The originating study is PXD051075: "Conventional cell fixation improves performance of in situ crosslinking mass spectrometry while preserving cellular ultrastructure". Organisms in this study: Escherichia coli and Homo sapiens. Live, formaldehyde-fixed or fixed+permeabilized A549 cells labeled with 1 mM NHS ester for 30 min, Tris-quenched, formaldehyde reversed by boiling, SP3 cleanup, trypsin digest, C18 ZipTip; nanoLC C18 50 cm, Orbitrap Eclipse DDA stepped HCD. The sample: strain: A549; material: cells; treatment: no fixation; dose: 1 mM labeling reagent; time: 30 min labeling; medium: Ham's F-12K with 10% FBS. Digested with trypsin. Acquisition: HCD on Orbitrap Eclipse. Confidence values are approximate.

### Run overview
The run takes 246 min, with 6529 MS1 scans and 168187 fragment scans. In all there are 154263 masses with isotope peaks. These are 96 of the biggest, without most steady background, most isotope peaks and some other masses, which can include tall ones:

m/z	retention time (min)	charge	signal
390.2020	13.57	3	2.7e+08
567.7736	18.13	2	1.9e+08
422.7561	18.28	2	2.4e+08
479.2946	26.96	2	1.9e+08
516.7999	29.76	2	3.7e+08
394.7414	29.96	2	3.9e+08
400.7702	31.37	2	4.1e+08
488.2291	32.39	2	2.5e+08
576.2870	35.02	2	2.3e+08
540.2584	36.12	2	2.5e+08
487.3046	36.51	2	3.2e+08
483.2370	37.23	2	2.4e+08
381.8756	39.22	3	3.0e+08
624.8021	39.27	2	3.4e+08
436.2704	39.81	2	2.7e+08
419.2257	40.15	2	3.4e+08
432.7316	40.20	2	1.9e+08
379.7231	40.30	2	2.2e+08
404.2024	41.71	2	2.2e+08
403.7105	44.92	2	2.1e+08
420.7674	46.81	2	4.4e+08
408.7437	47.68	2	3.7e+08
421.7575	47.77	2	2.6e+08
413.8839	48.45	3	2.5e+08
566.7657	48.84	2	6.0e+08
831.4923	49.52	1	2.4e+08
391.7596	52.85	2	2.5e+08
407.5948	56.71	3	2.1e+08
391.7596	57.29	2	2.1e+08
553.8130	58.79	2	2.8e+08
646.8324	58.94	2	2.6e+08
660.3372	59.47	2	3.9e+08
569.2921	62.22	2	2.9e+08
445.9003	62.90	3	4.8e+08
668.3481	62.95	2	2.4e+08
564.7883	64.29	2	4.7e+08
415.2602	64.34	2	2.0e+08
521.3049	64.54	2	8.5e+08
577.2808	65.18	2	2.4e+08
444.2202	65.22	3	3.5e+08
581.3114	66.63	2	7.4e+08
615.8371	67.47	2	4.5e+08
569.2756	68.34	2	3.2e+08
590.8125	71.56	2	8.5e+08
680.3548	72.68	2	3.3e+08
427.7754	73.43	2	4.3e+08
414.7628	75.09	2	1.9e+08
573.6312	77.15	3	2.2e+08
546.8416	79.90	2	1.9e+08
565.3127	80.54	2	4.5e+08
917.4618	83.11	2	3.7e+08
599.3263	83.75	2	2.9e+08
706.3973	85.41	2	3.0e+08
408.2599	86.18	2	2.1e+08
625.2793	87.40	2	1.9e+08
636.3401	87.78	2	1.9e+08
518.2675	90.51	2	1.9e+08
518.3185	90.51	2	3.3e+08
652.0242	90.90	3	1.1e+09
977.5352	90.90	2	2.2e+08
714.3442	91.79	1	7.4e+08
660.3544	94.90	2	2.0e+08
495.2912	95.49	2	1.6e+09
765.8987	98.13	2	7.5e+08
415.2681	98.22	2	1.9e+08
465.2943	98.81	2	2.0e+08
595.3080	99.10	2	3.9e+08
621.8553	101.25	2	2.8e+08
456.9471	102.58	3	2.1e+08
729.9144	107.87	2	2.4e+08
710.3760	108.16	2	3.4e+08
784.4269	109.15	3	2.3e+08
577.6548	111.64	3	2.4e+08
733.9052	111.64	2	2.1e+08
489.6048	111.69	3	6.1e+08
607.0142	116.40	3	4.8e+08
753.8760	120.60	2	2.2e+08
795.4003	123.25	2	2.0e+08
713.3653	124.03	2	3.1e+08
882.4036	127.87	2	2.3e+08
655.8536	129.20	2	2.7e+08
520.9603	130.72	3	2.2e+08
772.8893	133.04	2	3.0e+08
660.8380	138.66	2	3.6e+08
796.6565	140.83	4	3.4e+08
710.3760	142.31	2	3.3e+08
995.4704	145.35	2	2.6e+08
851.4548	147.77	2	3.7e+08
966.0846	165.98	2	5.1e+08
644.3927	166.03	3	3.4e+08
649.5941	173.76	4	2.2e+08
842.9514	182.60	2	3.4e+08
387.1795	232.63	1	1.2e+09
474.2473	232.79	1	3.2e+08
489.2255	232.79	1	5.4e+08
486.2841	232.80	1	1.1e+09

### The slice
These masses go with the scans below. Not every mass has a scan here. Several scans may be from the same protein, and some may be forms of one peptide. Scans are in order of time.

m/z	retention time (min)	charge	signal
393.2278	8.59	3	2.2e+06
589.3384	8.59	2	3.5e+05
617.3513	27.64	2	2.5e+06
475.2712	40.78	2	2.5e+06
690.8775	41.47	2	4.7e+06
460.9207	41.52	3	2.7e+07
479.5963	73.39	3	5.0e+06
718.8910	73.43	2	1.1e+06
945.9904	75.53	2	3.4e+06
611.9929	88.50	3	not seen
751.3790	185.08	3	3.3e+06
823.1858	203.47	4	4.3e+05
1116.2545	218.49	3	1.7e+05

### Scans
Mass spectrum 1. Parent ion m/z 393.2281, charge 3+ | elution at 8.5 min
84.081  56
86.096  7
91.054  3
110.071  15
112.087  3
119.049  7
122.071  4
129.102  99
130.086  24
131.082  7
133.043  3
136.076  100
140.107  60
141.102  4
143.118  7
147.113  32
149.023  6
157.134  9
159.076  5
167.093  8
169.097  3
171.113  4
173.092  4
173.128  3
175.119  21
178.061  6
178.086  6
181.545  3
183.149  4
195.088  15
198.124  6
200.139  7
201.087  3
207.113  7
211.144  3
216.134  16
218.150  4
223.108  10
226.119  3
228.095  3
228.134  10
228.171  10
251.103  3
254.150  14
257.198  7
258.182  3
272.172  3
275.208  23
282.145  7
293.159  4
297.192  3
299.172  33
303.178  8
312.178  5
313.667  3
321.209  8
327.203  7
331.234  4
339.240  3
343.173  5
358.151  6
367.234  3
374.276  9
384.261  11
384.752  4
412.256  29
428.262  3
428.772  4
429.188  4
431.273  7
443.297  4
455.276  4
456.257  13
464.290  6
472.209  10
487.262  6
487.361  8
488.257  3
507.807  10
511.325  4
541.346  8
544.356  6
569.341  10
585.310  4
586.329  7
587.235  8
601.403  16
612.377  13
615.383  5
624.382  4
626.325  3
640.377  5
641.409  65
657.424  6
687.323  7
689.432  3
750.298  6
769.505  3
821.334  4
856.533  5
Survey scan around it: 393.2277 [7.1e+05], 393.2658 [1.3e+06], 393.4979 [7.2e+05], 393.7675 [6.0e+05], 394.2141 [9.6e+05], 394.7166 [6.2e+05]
Fragment matches: {"136.076": "imm Y", "641.409": "y6", "84.081": "imm K-NH3", "175.119": "y1", "507.807": "y10 2+", "223.108": "a2", "321.209": "y6 2+", "303.178": "y3", "86.096": "imm L/I", "431.273": "y4", "544.356": "y5", "464.290": "y9 2+", "856.533": "y8", "428.772": "y8 2+", "624.382": "y6-NH3", "769.505": "y7", "339.240": "int KPL", "251.103": "b2", "112.087": "imm R-NH3"}
Likeliest peptide: YSASKPLKGAR - 0.99
Protein: Adenosylhomocysteinase (AHCY, P23526)

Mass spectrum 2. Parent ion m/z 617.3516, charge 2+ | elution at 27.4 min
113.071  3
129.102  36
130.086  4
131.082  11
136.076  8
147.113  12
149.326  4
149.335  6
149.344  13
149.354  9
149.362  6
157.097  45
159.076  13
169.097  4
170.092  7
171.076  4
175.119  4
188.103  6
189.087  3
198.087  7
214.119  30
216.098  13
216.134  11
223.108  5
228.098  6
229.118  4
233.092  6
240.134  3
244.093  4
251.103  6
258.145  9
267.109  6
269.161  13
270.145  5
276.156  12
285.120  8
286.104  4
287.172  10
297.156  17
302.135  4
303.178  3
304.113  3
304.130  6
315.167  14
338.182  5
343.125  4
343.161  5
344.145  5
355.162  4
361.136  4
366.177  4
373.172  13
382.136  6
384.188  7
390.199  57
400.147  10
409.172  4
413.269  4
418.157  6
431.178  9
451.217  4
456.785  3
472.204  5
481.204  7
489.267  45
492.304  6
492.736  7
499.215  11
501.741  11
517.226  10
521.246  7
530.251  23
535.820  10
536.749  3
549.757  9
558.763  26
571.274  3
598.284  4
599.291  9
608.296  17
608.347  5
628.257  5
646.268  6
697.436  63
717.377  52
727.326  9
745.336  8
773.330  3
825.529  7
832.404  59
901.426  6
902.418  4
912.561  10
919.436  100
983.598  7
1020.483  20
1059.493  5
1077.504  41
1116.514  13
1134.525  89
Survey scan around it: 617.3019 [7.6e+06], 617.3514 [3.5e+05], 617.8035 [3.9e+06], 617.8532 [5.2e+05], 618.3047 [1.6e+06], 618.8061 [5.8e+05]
Fragment matches: {"697.436": "y6", "912.561": "y8", "535.820": "y10 2+", "136.076": "imm Y", "825.529": "y7", "983.598": "y9", "304.130": "b3-H2O", "492.304": "y9 2+", "233.092": "b2-H2O", "251.103": "b2", "608.347": "prec-H2O 2+", "223.108": "a2", "409.172": "b4", "175.119": "y1", "413.269": "y7 2+", "456.785": "y8 2+", "303.178": "y3"}
Likeliest peptide: YSASKPLK[+56.0262]GAR - 0.35
Protein: Adenosylhomocysteinase (AHCY, P23526), if the peptide is right

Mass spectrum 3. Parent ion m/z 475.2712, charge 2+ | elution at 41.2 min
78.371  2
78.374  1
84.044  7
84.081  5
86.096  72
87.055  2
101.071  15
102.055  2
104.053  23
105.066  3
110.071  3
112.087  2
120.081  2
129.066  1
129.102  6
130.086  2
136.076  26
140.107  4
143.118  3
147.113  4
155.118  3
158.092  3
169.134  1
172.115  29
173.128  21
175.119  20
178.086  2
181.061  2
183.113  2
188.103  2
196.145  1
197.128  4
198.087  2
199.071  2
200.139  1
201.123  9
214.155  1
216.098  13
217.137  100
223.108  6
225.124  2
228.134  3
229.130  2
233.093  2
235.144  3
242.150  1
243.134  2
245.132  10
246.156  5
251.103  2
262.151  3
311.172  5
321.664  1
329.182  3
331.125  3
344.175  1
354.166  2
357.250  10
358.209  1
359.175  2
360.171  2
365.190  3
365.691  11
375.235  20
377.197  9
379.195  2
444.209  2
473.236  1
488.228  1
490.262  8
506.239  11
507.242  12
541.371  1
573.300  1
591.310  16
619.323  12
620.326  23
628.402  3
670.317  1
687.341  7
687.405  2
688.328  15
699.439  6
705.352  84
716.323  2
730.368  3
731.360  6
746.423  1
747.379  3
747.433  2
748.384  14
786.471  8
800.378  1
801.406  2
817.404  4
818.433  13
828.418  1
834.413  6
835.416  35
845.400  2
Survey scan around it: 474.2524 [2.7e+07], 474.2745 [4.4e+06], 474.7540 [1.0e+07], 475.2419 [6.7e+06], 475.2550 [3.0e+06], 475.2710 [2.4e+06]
Against scan 1, this peptide measures about 228.13 Da lighter. Shared peaks include that scan's b2. Shifted by that mass: scan 1's y7 to 541.371 (y4 here), y8 to 628.402 (y5 here).
Fragment matches: {"86.096": "imm L/I", "136.076": "imm Y", "357.250": "y3", "786.471": "y7", "223.108": "a2", "129.102": "y1-H2O", "699.439": "y6", "84.081": "imm K-NH3", "147.113": "y1", "628.402": "y5", "251.103": "b2", "233.093": "b2-H2O", "130.086": "y1-NH3", "541.371": "y4"}
Likeliest peptide: YSASK[+56.0262]PLK - 0.75
Protein: Adenosylhomocysteinase (AHCY, P23526), if the peptide is right

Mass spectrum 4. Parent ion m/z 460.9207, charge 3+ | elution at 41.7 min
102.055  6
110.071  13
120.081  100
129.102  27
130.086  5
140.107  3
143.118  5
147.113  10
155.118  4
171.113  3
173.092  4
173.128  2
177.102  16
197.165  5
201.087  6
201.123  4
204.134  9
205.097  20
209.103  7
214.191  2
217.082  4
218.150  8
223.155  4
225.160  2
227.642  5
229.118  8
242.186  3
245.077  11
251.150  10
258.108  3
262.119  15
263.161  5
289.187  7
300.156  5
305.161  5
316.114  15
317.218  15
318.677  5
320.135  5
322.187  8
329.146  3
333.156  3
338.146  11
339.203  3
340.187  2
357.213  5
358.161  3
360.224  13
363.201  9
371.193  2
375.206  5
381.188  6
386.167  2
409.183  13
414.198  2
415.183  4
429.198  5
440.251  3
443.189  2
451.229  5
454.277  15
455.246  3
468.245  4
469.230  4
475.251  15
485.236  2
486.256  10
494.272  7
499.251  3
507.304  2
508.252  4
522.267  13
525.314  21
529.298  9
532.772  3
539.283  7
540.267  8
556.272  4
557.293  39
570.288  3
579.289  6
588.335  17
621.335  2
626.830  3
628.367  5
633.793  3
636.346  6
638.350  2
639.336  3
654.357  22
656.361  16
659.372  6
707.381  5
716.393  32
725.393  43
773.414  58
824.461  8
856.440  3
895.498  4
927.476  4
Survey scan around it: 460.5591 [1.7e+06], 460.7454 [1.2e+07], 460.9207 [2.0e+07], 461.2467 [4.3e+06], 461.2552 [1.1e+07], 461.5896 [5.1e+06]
Fragment matches: {"725.393": "y7", "557.293": "b5", "129.102": "y1-H2O", "654.357": "y6", "525.314": "y5", "656.361": "b6", "454.277": "y4", "317.218": "y3", "316.114": "int DEA", "110.071": "imm H", "409.183": "int AEAH", "338.146": "int EAH", "147.113": "y1", "486.256": "b4", "363.201": "y7 2+", "204.134": "y2", "529.298": "a5", "322.187": "int AHL", "540.267": "b5-NH3", "824.461": "y8", "539.283": "b5-H2O", "102.055": "imm E", "636.346": "y6-H2O", "429.198": "int LDEA", "318.677": "y6-H2O 2+", "451.229": "int EAHL", "130.086": "y1-NH3", "357.213": "b3", "628.367": "a6", "263.161": "y5 2+", "227.642": "y4 2+", "300.156": "int EAV", "320.135": "int EAH-H2O", "707.381": "y7-H2O", "895.498": "y9", "415.183": "int DEAV", "927.476": "b9", "469.230": "b4-NH3", "468.245": "b4-H2O", "455.246": "prec-NH3 3+", "639.336": "b6-NH3", "358.161": "int LDE", "856.440": "b8", "570.288": "y11 2+", "626.830": "y12 2+", "339.203": "b3-H2O", "532.772": "b10 2+", "242.186": "b2", "638.350": "b6-H2O", "371.193": "int EAVA", "340.187": "b3-NH3", "214.191": "a2", "225.160": "b2-NH3"}
Likeliest peptide: KLDEAVAEAHLGK - 0.99
Protein: Adenosylhomocysteinase (AHCY, P23526)
Likely also present: FGGALDAAAK, charge 2, m/z 460.75; its peaks: b2 205.097, y2 218.150, b3 262.119, y3 289.187, b4 333.156, y4 360.224, y5 475.251, y6 588.335, y7 659.372, y8 716.393, y9 773.414

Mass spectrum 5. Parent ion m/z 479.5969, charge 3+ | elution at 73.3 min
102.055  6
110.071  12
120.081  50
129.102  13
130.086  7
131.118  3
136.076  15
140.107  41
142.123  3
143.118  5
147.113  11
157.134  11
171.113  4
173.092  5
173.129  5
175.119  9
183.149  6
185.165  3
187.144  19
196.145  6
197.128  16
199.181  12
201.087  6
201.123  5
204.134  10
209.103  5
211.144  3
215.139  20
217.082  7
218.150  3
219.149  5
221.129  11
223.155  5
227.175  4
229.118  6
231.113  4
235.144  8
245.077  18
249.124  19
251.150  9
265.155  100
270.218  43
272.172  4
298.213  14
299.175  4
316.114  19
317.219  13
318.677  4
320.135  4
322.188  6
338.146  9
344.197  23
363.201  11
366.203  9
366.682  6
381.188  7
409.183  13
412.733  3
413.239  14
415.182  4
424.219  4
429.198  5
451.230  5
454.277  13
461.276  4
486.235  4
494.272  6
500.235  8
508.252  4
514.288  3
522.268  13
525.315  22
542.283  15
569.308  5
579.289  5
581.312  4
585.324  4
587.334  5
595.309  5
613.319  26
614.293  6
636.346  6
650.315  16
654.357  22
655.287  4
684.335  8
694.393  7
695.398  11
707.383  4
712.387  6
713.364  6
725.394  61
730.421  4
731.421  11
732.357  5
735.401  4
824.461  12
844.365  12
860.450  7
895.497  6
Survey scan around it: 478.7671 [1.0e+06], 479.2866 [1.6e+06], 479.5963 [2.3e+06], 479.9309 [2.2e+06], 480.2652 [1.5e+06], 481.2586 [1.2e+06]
Relative to scan 4, the neutral mass is about 56.03 Da heavier. The peaks in common include that scan's y3, y4, y5, y6, y7, y7 2+, y8 and y9. Moved by the same mass: that scan's b2 to 298.213, b3 to 413.239, b4 to 542.283, b5 to 613.319, b6 to 712.387.
Fragment matches: {"725.394": "y7", "270.218": "a2", "613.319": "b5", "654.357": "y6", "525.315": "y5", "316.114": "int DEA", "542.283": "b4", "298.213": "b2", "413.239": "b3", "409.183": "int AEAH", "129.102": "y1-H2O", "317.219": "y3", "454.277": "y4", "824.461": "y8", "110.071": "imm H", "147.113": "y1", "363.201": "y7 2+", "157.134": "a1", "204.134": "y2", "338.146": "int EAH", "130.086": "y1-NH3", "895.497": "y9", "322.188": "int AHL", "712.387": "b6", "636.346": "y6-H2O", "102.055": "imm E", "429.198": "int LDEA", "595.309": "b5-H2O", "451.230": "int EAHL", "585.324": "a5", "707.383": "y7-H2O", "415.182": "int DEAV", "318.677": "y6-H2O 2+", "320.135": "int EAH-H2O", "514.288": "a4", "412.733": "y8 2+"}
Likeliest peptide: K[+56.0262]LDEAVAEAHLGK - 0.90
Protein: Adenosylhomocysteinase (AHCY, P23526)

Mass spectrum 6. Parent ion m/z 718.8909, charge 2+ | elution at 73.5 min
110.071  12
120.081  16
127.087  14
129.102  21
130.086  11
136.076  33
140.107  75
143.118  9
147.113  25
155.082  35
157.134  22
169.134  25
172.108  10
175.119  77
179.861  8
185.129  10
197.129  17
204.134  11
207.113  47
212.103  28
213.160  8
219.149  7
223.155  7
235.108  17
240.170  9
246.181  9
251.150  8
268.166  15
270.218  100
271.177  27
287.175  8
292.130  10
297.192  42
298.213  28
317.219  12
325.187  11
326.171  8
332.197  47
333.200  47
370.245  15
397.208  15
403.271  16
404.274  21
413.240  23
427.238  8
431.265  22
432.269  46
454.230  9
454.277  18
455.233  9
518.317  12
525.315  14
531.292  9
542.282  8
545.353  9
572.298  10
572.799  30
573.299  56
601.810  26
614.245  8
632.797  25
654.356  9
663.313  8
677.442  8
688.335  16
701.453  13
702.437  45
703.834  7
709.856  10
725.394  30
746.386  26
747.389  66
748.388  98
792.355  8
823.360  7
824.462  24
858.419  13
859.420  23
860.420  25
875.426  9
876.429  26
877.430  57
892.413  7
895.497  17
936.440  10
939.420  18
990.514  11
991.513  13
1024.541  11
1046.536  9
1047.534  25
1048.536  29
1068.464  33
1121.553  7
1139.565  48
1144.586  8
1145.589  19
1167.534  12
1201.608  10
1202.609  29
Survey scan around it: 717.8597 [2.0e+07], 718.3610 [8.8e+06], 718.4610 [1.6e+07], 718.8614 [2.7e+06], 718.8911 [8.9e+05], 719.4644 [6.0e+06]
Same neutral mass as scan 5, at another charge and at about the same time. The peaks in common include that scan's y2, y3, y4, y5, y6, y7, y8 and y9.
Fragment matches: {"270.218": "a2", "1139.565": "y11", "725.394": "y7", "298.213": "b2", "147.113": "y1", "824.462": "y8", "413.240": "b3", "157.134": "a1", "129.102": "y1-H2O", "454.277": "y4", "895.497": "y9", "525.315": "y5", "317.219": "y3", "110.071": "imm H", "1024.541": "y10", "204.134": "y2", "130.086": "y1-NH3", "654.356": "y6", "542.282": "b4", "1121.553": "y11-H2O"}
Likeliest peptide: K[+56.0262]LDEAVAEAHLGK - 0.90
Protein: Adenosylhomocysteinase (AHCY, P23526)

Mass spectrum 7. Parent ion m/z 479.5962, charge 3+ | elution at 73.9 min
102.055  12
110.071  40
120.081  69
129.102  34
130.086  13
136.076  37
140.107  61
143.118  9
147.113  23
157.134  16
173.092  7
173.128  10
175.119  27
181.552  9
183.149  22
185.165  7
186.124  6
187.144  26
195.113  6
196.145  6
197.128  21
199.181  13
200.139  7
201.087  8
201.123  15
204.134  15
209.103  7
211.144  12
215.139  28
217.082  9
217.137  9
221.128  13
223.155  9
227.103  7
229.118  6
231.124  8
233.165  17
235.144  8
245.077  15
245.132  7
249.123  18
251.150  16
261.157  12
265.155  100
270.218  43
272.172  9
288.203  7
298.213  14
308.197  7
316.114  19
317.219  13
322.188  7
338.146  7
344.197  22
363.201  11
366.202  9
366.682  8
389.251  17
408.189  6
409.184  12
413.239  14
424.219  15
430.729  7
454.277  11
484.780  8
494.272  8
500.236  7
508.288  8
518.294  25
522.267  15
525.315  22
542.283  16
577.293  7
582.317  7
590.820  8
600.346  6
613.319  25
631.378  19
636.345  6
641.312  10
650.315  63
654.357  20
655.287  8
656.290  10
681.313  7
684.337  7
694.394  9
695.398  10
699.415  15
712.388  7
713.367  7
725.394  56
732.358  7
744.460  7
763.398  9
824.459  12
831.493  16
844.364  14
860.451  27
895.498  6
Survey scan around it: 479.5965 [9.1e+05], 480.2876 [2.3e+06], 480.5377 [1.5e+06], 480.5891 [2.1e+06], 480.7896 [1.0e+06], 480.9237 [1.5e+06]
The same neutral mass as scan 6, in a different charge state and at about the same time. Recurring here: scan 6's y2, y3, y4, y5, y6, y7, y8 and y9.
Fragment matches: {"725.394": "y7", "270.218": "a2", "110.071": "imm H", "129.102": "y1-H2O", "613.319": "b5", "147.113": "y1", "525.315": "y5", "654.357": "y6", "316.114": "int DEA", "157.134": "a1", "542.283": "b4", "204.134": "y2", "298.213": "b2", "413.239": "b3", "130.086": "y1-NH3", "317.219": "y3", "102.055": "imm E", "409.184": "int AEAH", "824.459": "y8", "454.277": "y4", "363.201": "y7 2+", "508.288": "y5-NH3", "338.146": "int EAH", "322.188": "int AHL", "712.388": "b6", "186.124": "y2-H2O", "636.345": "y6-H2O", "895.498": "y9"}
Likeliest peptide: K[+56.0262]LDEAVAEAHLGK - 0.90
Protein: Adenosylhomocysteinase (AHCY, P23526)

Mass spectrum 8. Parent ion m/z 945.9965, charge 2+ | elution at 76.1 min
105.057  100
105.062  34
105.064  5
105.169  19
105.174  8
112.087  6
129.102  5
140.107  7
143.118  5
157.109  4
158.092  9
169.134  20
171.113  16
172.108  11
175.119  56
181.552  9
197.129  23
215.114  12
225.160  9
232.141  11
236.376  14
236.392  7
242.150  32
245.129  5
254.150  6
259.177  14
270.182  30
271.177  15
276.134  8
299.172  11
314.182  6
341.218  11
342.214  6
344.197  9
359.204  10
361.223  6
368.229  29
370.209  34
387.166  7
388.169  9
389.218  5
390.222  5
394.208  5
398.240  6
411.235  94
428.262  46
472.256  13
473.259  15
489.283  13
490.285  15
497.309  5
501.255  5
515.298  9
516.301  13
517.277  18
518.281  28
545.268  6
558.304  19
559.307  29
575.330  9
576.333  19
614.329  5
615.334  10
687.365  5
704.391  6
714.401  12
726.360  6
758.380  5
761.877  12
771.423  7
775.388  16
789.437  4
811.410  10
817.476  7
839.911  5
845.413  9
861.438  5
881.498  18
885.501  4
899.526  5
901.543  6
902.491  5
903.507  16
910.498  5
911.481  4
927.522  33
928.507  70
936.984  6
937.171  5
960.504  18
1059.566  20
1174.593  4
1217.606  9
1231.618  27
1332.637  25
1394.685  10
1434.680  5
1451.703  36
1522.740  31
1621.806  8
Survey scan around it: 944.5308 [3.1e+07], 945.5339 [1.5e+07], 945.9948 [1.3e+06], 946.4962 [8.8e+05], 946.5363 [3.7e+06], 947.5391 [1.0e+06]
Fragment matches: {"175.119": "y1", "1451.703": "y14", "1522.740": "y15", "270.182": "b3", "1231.618": "y12", "1059.566": "y10", "960.504": "y9", "171.113": "b2", "775.388": "y7", "271.177": "y2-NH3", "761.877": "y15 2+", "341.218": "int AVVA", "1394.685": "y13", "811.410": "y16 2+", "158.092": "y1-NH3", "1621.806": "y16", "726.360": "y14 2+", "342.214": "y3-NH3", "936.984": "prec-H2O 2+", "112.087": "imm R-NH3", "143.118": "a2", "1434.680": "y14-NH3", "497.309": "b6", "1174.593": "y11", "157.109": "y1-H2O"}
Likeliest peptide: VAVVAGYGDVGKGC[+57.0215]AQALR - 0.99
Protein: Adenosylhomocysteinase (AHCY, P23526)

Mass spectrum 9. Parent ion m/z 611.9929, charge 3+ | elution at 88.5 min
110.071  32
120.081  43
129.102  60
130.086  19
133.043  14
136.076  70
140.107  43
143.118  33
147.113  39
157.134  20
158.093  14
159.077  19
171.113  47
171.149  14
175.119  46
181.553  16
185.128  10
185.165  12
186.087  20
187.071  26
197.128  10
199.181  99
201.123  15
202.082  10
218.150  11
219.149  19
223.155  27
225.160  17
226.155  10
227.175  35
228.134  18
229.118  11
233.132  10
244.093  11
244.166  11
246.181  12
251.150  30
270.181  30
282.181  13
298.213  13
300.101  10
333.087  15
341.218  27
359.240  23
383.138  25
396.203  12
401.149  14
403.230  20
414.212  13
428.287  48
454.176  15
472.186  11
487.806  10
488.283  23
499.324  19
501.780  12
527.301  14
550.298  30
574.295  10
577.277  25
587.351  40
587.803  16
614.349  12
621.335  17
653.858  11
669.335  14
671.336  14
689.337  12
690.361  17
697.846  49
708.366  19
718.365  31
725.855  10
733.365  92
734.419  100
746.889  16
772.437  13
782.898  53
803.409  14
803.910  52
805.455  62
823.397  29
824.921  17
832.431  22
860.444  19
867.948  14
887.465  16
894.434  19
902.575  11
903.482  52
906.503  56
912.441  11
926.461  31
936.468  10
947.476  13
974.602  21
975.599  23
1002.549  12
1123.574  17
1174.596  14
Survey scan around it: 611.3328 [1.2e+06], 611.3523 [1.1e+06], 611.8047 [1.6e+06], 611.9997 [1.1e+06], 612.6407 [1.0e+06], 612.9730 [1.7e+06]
Relative to scan 8, the neutral mass is about 57.02 Da lighter. Recurring here: scan 8's b2, b3 and y1. Moved by the same mass, divided by the ion's charge: scan 8's y7 to 718.365, y9 to 903.482, y10 to 1002.549, y12 to 1174.596, y14 2+ to 697.846.
Fragment matches: {"733.365": "y15 2+", "136.076": "imm Y", "782.898": "y16 2+", "903.482": "y9", "697.846": "y14 2+", "171.113": "b2", "175.119": "y1", "143.118": "a2", "718.365": "y7", "550.298": "b12-NH3 2+", "270.181": "b3", "341.218": "int AVVA", "359.240": "y3", "228.134": "int VAG", "587.803": "y12 2+", "158.093": "y1-NH3", "669.335": "y13 2+", "867.948": "y18 2+", "1174.596": "y12", "1002.549": "y10", "689.337": "y14-NH3 2+", "501.780": "y10 2+"}
Likeliest peptide: VAVVAGYGDVGKGCAQALR - 0.99
Protein: Adenosylhomocysteinase (AHCY, P23526)

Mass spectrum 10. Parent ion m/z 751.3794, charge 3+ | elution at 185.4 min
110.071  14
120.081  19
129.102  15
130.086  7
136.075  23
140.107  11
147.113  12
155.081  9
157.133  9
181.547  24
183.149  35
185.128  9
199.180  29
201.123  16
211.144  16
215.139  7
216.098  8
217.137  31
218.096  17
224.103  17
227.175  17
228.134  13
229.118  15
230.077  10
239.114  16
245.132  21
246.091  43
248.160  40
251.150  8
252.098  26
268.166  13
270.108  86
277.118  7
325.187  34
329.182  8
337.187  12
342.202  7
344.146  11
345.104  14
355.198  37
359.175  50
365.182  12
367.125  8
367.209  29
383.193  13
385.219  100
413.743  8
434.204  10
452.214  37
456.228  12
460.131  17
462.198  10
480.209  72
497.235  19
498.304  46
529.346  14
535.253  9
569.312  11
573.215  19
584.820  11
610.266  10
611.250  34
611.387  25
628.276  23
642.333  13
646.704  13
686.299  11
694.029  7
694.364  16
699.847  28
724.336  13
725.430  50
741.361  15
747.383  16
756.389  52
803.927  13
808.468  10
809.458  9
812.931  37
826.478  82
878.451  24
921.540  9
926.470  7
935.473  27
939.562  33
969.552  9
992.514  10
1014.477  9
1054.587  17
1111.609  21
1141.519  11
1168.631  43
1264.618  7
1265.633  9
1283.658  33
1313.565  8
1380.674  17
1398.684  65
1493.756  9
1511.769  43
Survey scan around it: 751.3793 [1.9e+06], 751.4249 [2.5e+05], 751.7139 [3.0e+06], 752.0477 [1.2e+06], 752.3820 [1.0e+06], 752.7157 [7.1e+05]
Fragment matches: {"385.219": "y3", "270.108": "b3", "826.478": "y7", "480.209": "b5-NH3", "1398.684": "y13", "756.389": "y14 2+", "359.175": "int LNM", "725.430": "y6", "498.304": "y4", "1168.631": "y11", "246.091": "int NM", "1511.769": "y14", "248.160": "y2", "812.931": "y15 2+", "355.198": "a4", "183.149": "int PL-CO", "611.250": "b6-NH3", "325.187": "int PLN", "939.562": "y8", "1283.658": "y12", "217.137": "int MI-CO", "199.180": "int IL-CO", "367.209": "y3-H2O", "699.847": "y13 2+", "935.473": "y17 2+", "252.098": "b3-H2O", "611.387": "y5", "878.451": "y16 2+", "628.276": "b6", "1111.609": "y10", "245.132": "int MI", "497.235": "b5", "1380.674": "y13-H2O", "1054.587": "y9", "227.175": "int IL", "218.096": "int NM-CO", "211.144": "int PL", "239.114": "int HT", "201.123": "int LD-CO", "694.364": "y19 3+ 13C", "747.383": "y14-H2O 2+", "741.361": "b7", "129.102": "y1-H2O", "229.118": "int LD", "345.104": "int DDGG", "110.071": "imm H", "268.166": "int GPL", "642.333": "y12 2+", "803.927": "y15-H2O 2+", "724.336": "b7-NH3", "228.134": "int LN", "383.193": "b4", "456.228": "int PLNM", "147.113": "y1", "365.182": "b4-H2O", "344.146": "int LDD", "1141.519": "b11", "584.820": "y11 2+", "569.312": "int PLNMI", "230.077": "int DGG", "808.468": "y7-H2O", "610.266": "b6-H2O", "155.081": "int GP", "1493.756": "y14-H2O", "809.458": "y7-NH3", "216.098": "int TN", "1313.565": "b13", "329.182": "int LTN", "413.743": "y7 2+", "251.150": "int IH", "342.202": "int ILD", "694.029": "y19 3+", "130.086": "y1-NH3", "926.470": "y17-H2O 2+", "215.139": "int LT"}
Likeliest peptide: DGPLNMILDDGGDLTNLIHTK - 0.99
Protein: Adenosylhomocysteinase (AHCY, P23526)

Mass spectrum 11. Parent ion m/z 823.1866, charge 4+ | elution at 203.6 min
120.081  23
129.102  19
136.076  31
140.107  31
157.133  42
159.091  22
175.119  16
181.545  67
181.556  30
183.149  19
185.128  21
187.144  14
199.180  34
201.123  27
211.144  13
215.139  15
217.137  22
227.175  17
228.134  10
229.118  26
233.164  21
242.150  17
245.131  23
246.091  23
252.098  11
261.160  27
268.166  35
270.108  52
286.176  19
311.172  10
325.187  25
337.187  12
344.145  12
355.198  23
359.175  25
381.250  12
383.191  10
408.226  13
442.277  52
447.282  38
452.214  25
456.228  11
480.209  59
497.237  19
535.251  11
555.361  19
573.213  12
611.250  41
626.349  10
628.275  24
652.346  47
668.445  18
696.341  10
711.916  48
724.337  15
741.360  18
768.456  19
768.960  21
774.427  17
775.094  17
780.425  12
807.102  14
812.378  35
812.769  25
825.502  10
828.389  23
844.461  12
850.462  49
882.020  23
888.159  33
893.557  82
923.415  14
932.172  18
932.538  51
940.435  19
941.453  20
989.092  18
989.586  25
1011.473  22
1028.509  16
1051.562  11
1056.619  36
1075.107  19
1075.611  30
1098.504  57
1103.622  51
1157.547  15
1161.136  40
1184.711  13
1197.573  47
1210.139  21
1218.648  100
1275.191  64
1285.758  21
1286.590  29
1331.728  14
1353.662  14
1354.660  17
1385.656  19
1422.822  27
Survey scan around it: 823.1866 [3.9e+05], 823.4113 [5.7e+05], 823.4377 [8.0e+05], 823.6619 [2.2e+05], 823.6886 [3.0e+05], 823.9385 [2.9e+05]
Relative to scan 10, this peptide measures about 1037.60 Da heavier. Shared peaks include scan 10's b3, b4, b5, b6 and b7. Moved by the same mass, divided by the ion's charge: that scan's y1 to 1184.711 (y10 here), y2 to 1285.758 (y11 here), y3 to 1422.822 (y12 here), y7 2+ to 932.538 (y16 2+ here), y11 2+ to 1103.622 (y20 2+ here).
Fragment matches: {"1218.648": "y22 2+", "893.557": "y8", "1275.191": "y23 2+", "480.209": "b5-NH3", "442.277": "y4", "270.108": "b3", "1103.622": "y20 2+", "932.538": "y16 2+", "850.462": "y23 3+", "711.916": "y12 2+", "611.250": "b6-NH3", "1161.136": "y21 2+", "447.282": "y8 2+", "1056.619": "y9", "268.166": "int GPL", "199.180": "int IL-CO", "888.159": "y24 3+", "136.076": "imm Y", "1075.611": "y19 2+ 13C", "1422.822": "y12", "201.123": "int LD-CO", "229.118": "int LD", "359.175": "int LNM", "989.586": "y17 2+ 13C", "325.187": "int PLN", "812.769": "y22 3+", "628.275": "b6", "246.091": "int NM", "245.131": "int MI", "882.020": "y15 2+", "355.198": "a4", "217.137": "int MI-CO", "768.960": "y13 2+ 13C", "1210.139": "y22-NH3 2+", "1285.758": "y11", "555.361": "y5", "183.149": "int PL-CO", "1075.107": "y19 2+", "497.237": "b5", "768.456": "y13 2+", "741.360": "b7", "668.445": "y6", "989.092": "y17 2+", "242.150": "int QL", "774.427": "y21 3+", "227.175": "int IL", "175.119": "y1", "724.337": "b7-NH3", "215.139": "int LT", "1331.728": "y24 2+", "187.144": "int LT-CO", "1184.711": "y10", "211.144": "int PL", "381.250": "int LLPG", "344.145": "int LDD", "252.098": "b3-H2O", "456.228": "int PLNM", "383.191": "b4", "228.134": "int LN"}
Likeliest peptide: DGPLNMILDDGGDLTNLIHTKYPQLLPGIR - 0.99
Protein: Adenosylhomocysteinase (AHCY, P23526)
Likely also present: AITISSALQAGTVWVNC[+57.0215]YGVVSAQC[+57.0215]PFGGFK, charge 4, m/z 822.91; its peaks: b2 185.128, b3 286.176, y4 408.226, y6 652.346, y7 812.378, y8 940.435, y9 1011.473, y10 1098.504, y11 1197.573, y13 1353.662

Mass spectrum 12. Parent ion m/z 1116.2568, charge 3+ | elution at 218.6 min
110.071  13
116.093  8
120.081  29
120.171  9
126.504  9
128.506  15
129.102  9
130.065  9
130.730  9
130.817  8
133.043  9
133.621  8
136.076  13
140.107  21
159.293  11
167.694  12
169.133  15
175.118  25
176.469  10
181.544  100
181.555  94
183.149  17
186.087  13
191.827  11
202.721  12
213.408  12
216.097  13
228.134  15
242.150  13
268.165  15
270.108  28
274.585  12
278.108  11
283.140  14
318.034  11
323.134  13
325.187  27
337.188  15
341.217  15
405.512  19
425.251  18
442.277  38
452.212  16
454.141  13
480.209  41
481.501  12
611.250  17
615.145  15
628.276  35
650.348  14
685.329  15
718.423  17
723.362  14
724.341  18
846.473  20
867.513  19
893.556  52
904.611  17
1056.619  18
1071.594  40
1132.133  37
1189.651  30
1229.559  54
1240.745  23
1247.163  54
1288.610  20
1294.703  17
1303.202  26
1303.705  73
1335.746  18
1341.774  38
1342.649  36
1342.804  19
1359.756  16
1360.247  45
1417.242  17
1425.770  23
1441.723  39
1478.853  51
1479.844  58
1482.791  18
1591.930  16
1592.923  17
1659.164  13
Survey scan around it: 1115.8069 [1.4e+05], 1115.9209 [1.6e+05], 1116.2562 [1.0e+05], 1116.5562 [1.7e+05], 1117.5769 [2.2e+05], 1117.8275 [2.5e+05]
Compared with scan 11, the neutral mass is about 57.03 Da heavier. Recurring here: scan 11's b3, b6, y1, y4, y8 and y9. Moved by the same mass, divided by the ion's charge: that scan's y11 to 1342.804, y12 to 1479.844, y20 2+ to 1132.133, y21 2+ to 1189.651, y22 2+ to 1247.163.
Fragment matches: {"1303.705": "y23 2+", "1479.844": "y12", "1247.163": "y22 2+", "893.556": "y8", "1360.247": "y24 2+", "480.209": "b5-NH3", "442.277": "y4", "1132.133": "y20 2+", "628.276": "b6", "1189.651": "y21 2+", "270.108": "b3", "325.187": "int PLN", "175.118": "y1", "1425.770": "y25 2+", "1342.804": "y11", "1056.619": "y9", "1482.791": "y26 2+", "425.251": "y4-NH3", "724.341": "b7-NH3", "1294.703": "y23-H2O 2+", "1592.923": "y13", "1417.242": "y25-NH3 2+", "611.250": "b6-NH3", "268.165": "int GPL", "341.217": "int NLI", "723.362": "b7-H2O", "110.071": "imm H", "136.076": "imm Y"}
Likeliest peptide: DGPLNMILDDGGDLTNLIHTK[+57.0215]YPQLLPGIR - 0.70
Protein: Adenosylhomocysteinase (AHCY, P23526), if the peptide is right

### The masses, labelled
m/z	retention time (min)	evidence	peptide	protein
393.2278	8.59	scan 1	YSASKPLKGAR	AHCY
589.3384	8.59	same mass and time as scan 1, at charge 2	YSASKPLKGAR	AHCY
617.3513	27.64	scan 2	YSASKPLK[+56.0262]GAR (only a guess)	AHCY, if the peptide is right
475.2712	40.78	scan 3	YSASK[+56.0262]PLK (uncertain)	AHCY, if the peptide is right
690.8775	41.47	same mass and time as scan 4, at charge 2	KLDEAVAEAHLGK	AHCY
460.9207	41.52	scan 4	KLDEAVAEAHLGK	AHCY
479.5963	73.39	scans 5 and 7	K[+56.0262]LDEAVAEAHLGK	AHCY
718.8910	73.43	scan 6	K[+56.0262]LDEAVAEAHLGK	AHCY
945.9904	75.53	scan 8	VAVVAGYGDVGKGC[+57.0215]AQALR	AHCY
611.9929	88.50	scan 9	VAVVAGYGDVGKGCAQALR	AHCY
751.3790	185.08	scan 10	DGPLNMILDDGGDLTNLIHTK	AHCY
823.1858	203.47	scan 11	DGPLNMILDDGGDLTNLIHTKYPQLLPGIR	AHCY
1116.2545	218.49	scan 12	DGPLNMILDDGGDLTNLIHTK[+57.0215]YPQLLPGIR (uncertain)	AHCY, if the peptide is right

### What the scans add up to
- Scans 1, 4, 5, 6, 7, 8, 9, 10 and 11: 5 peptides of Adenosylhomocysteinase (AHCY, P23526). These scans cover residues 39-49, 122-151, 215-233 and 389-401 of its 432 residues. Scans 2, 3 and 12 may belong here too.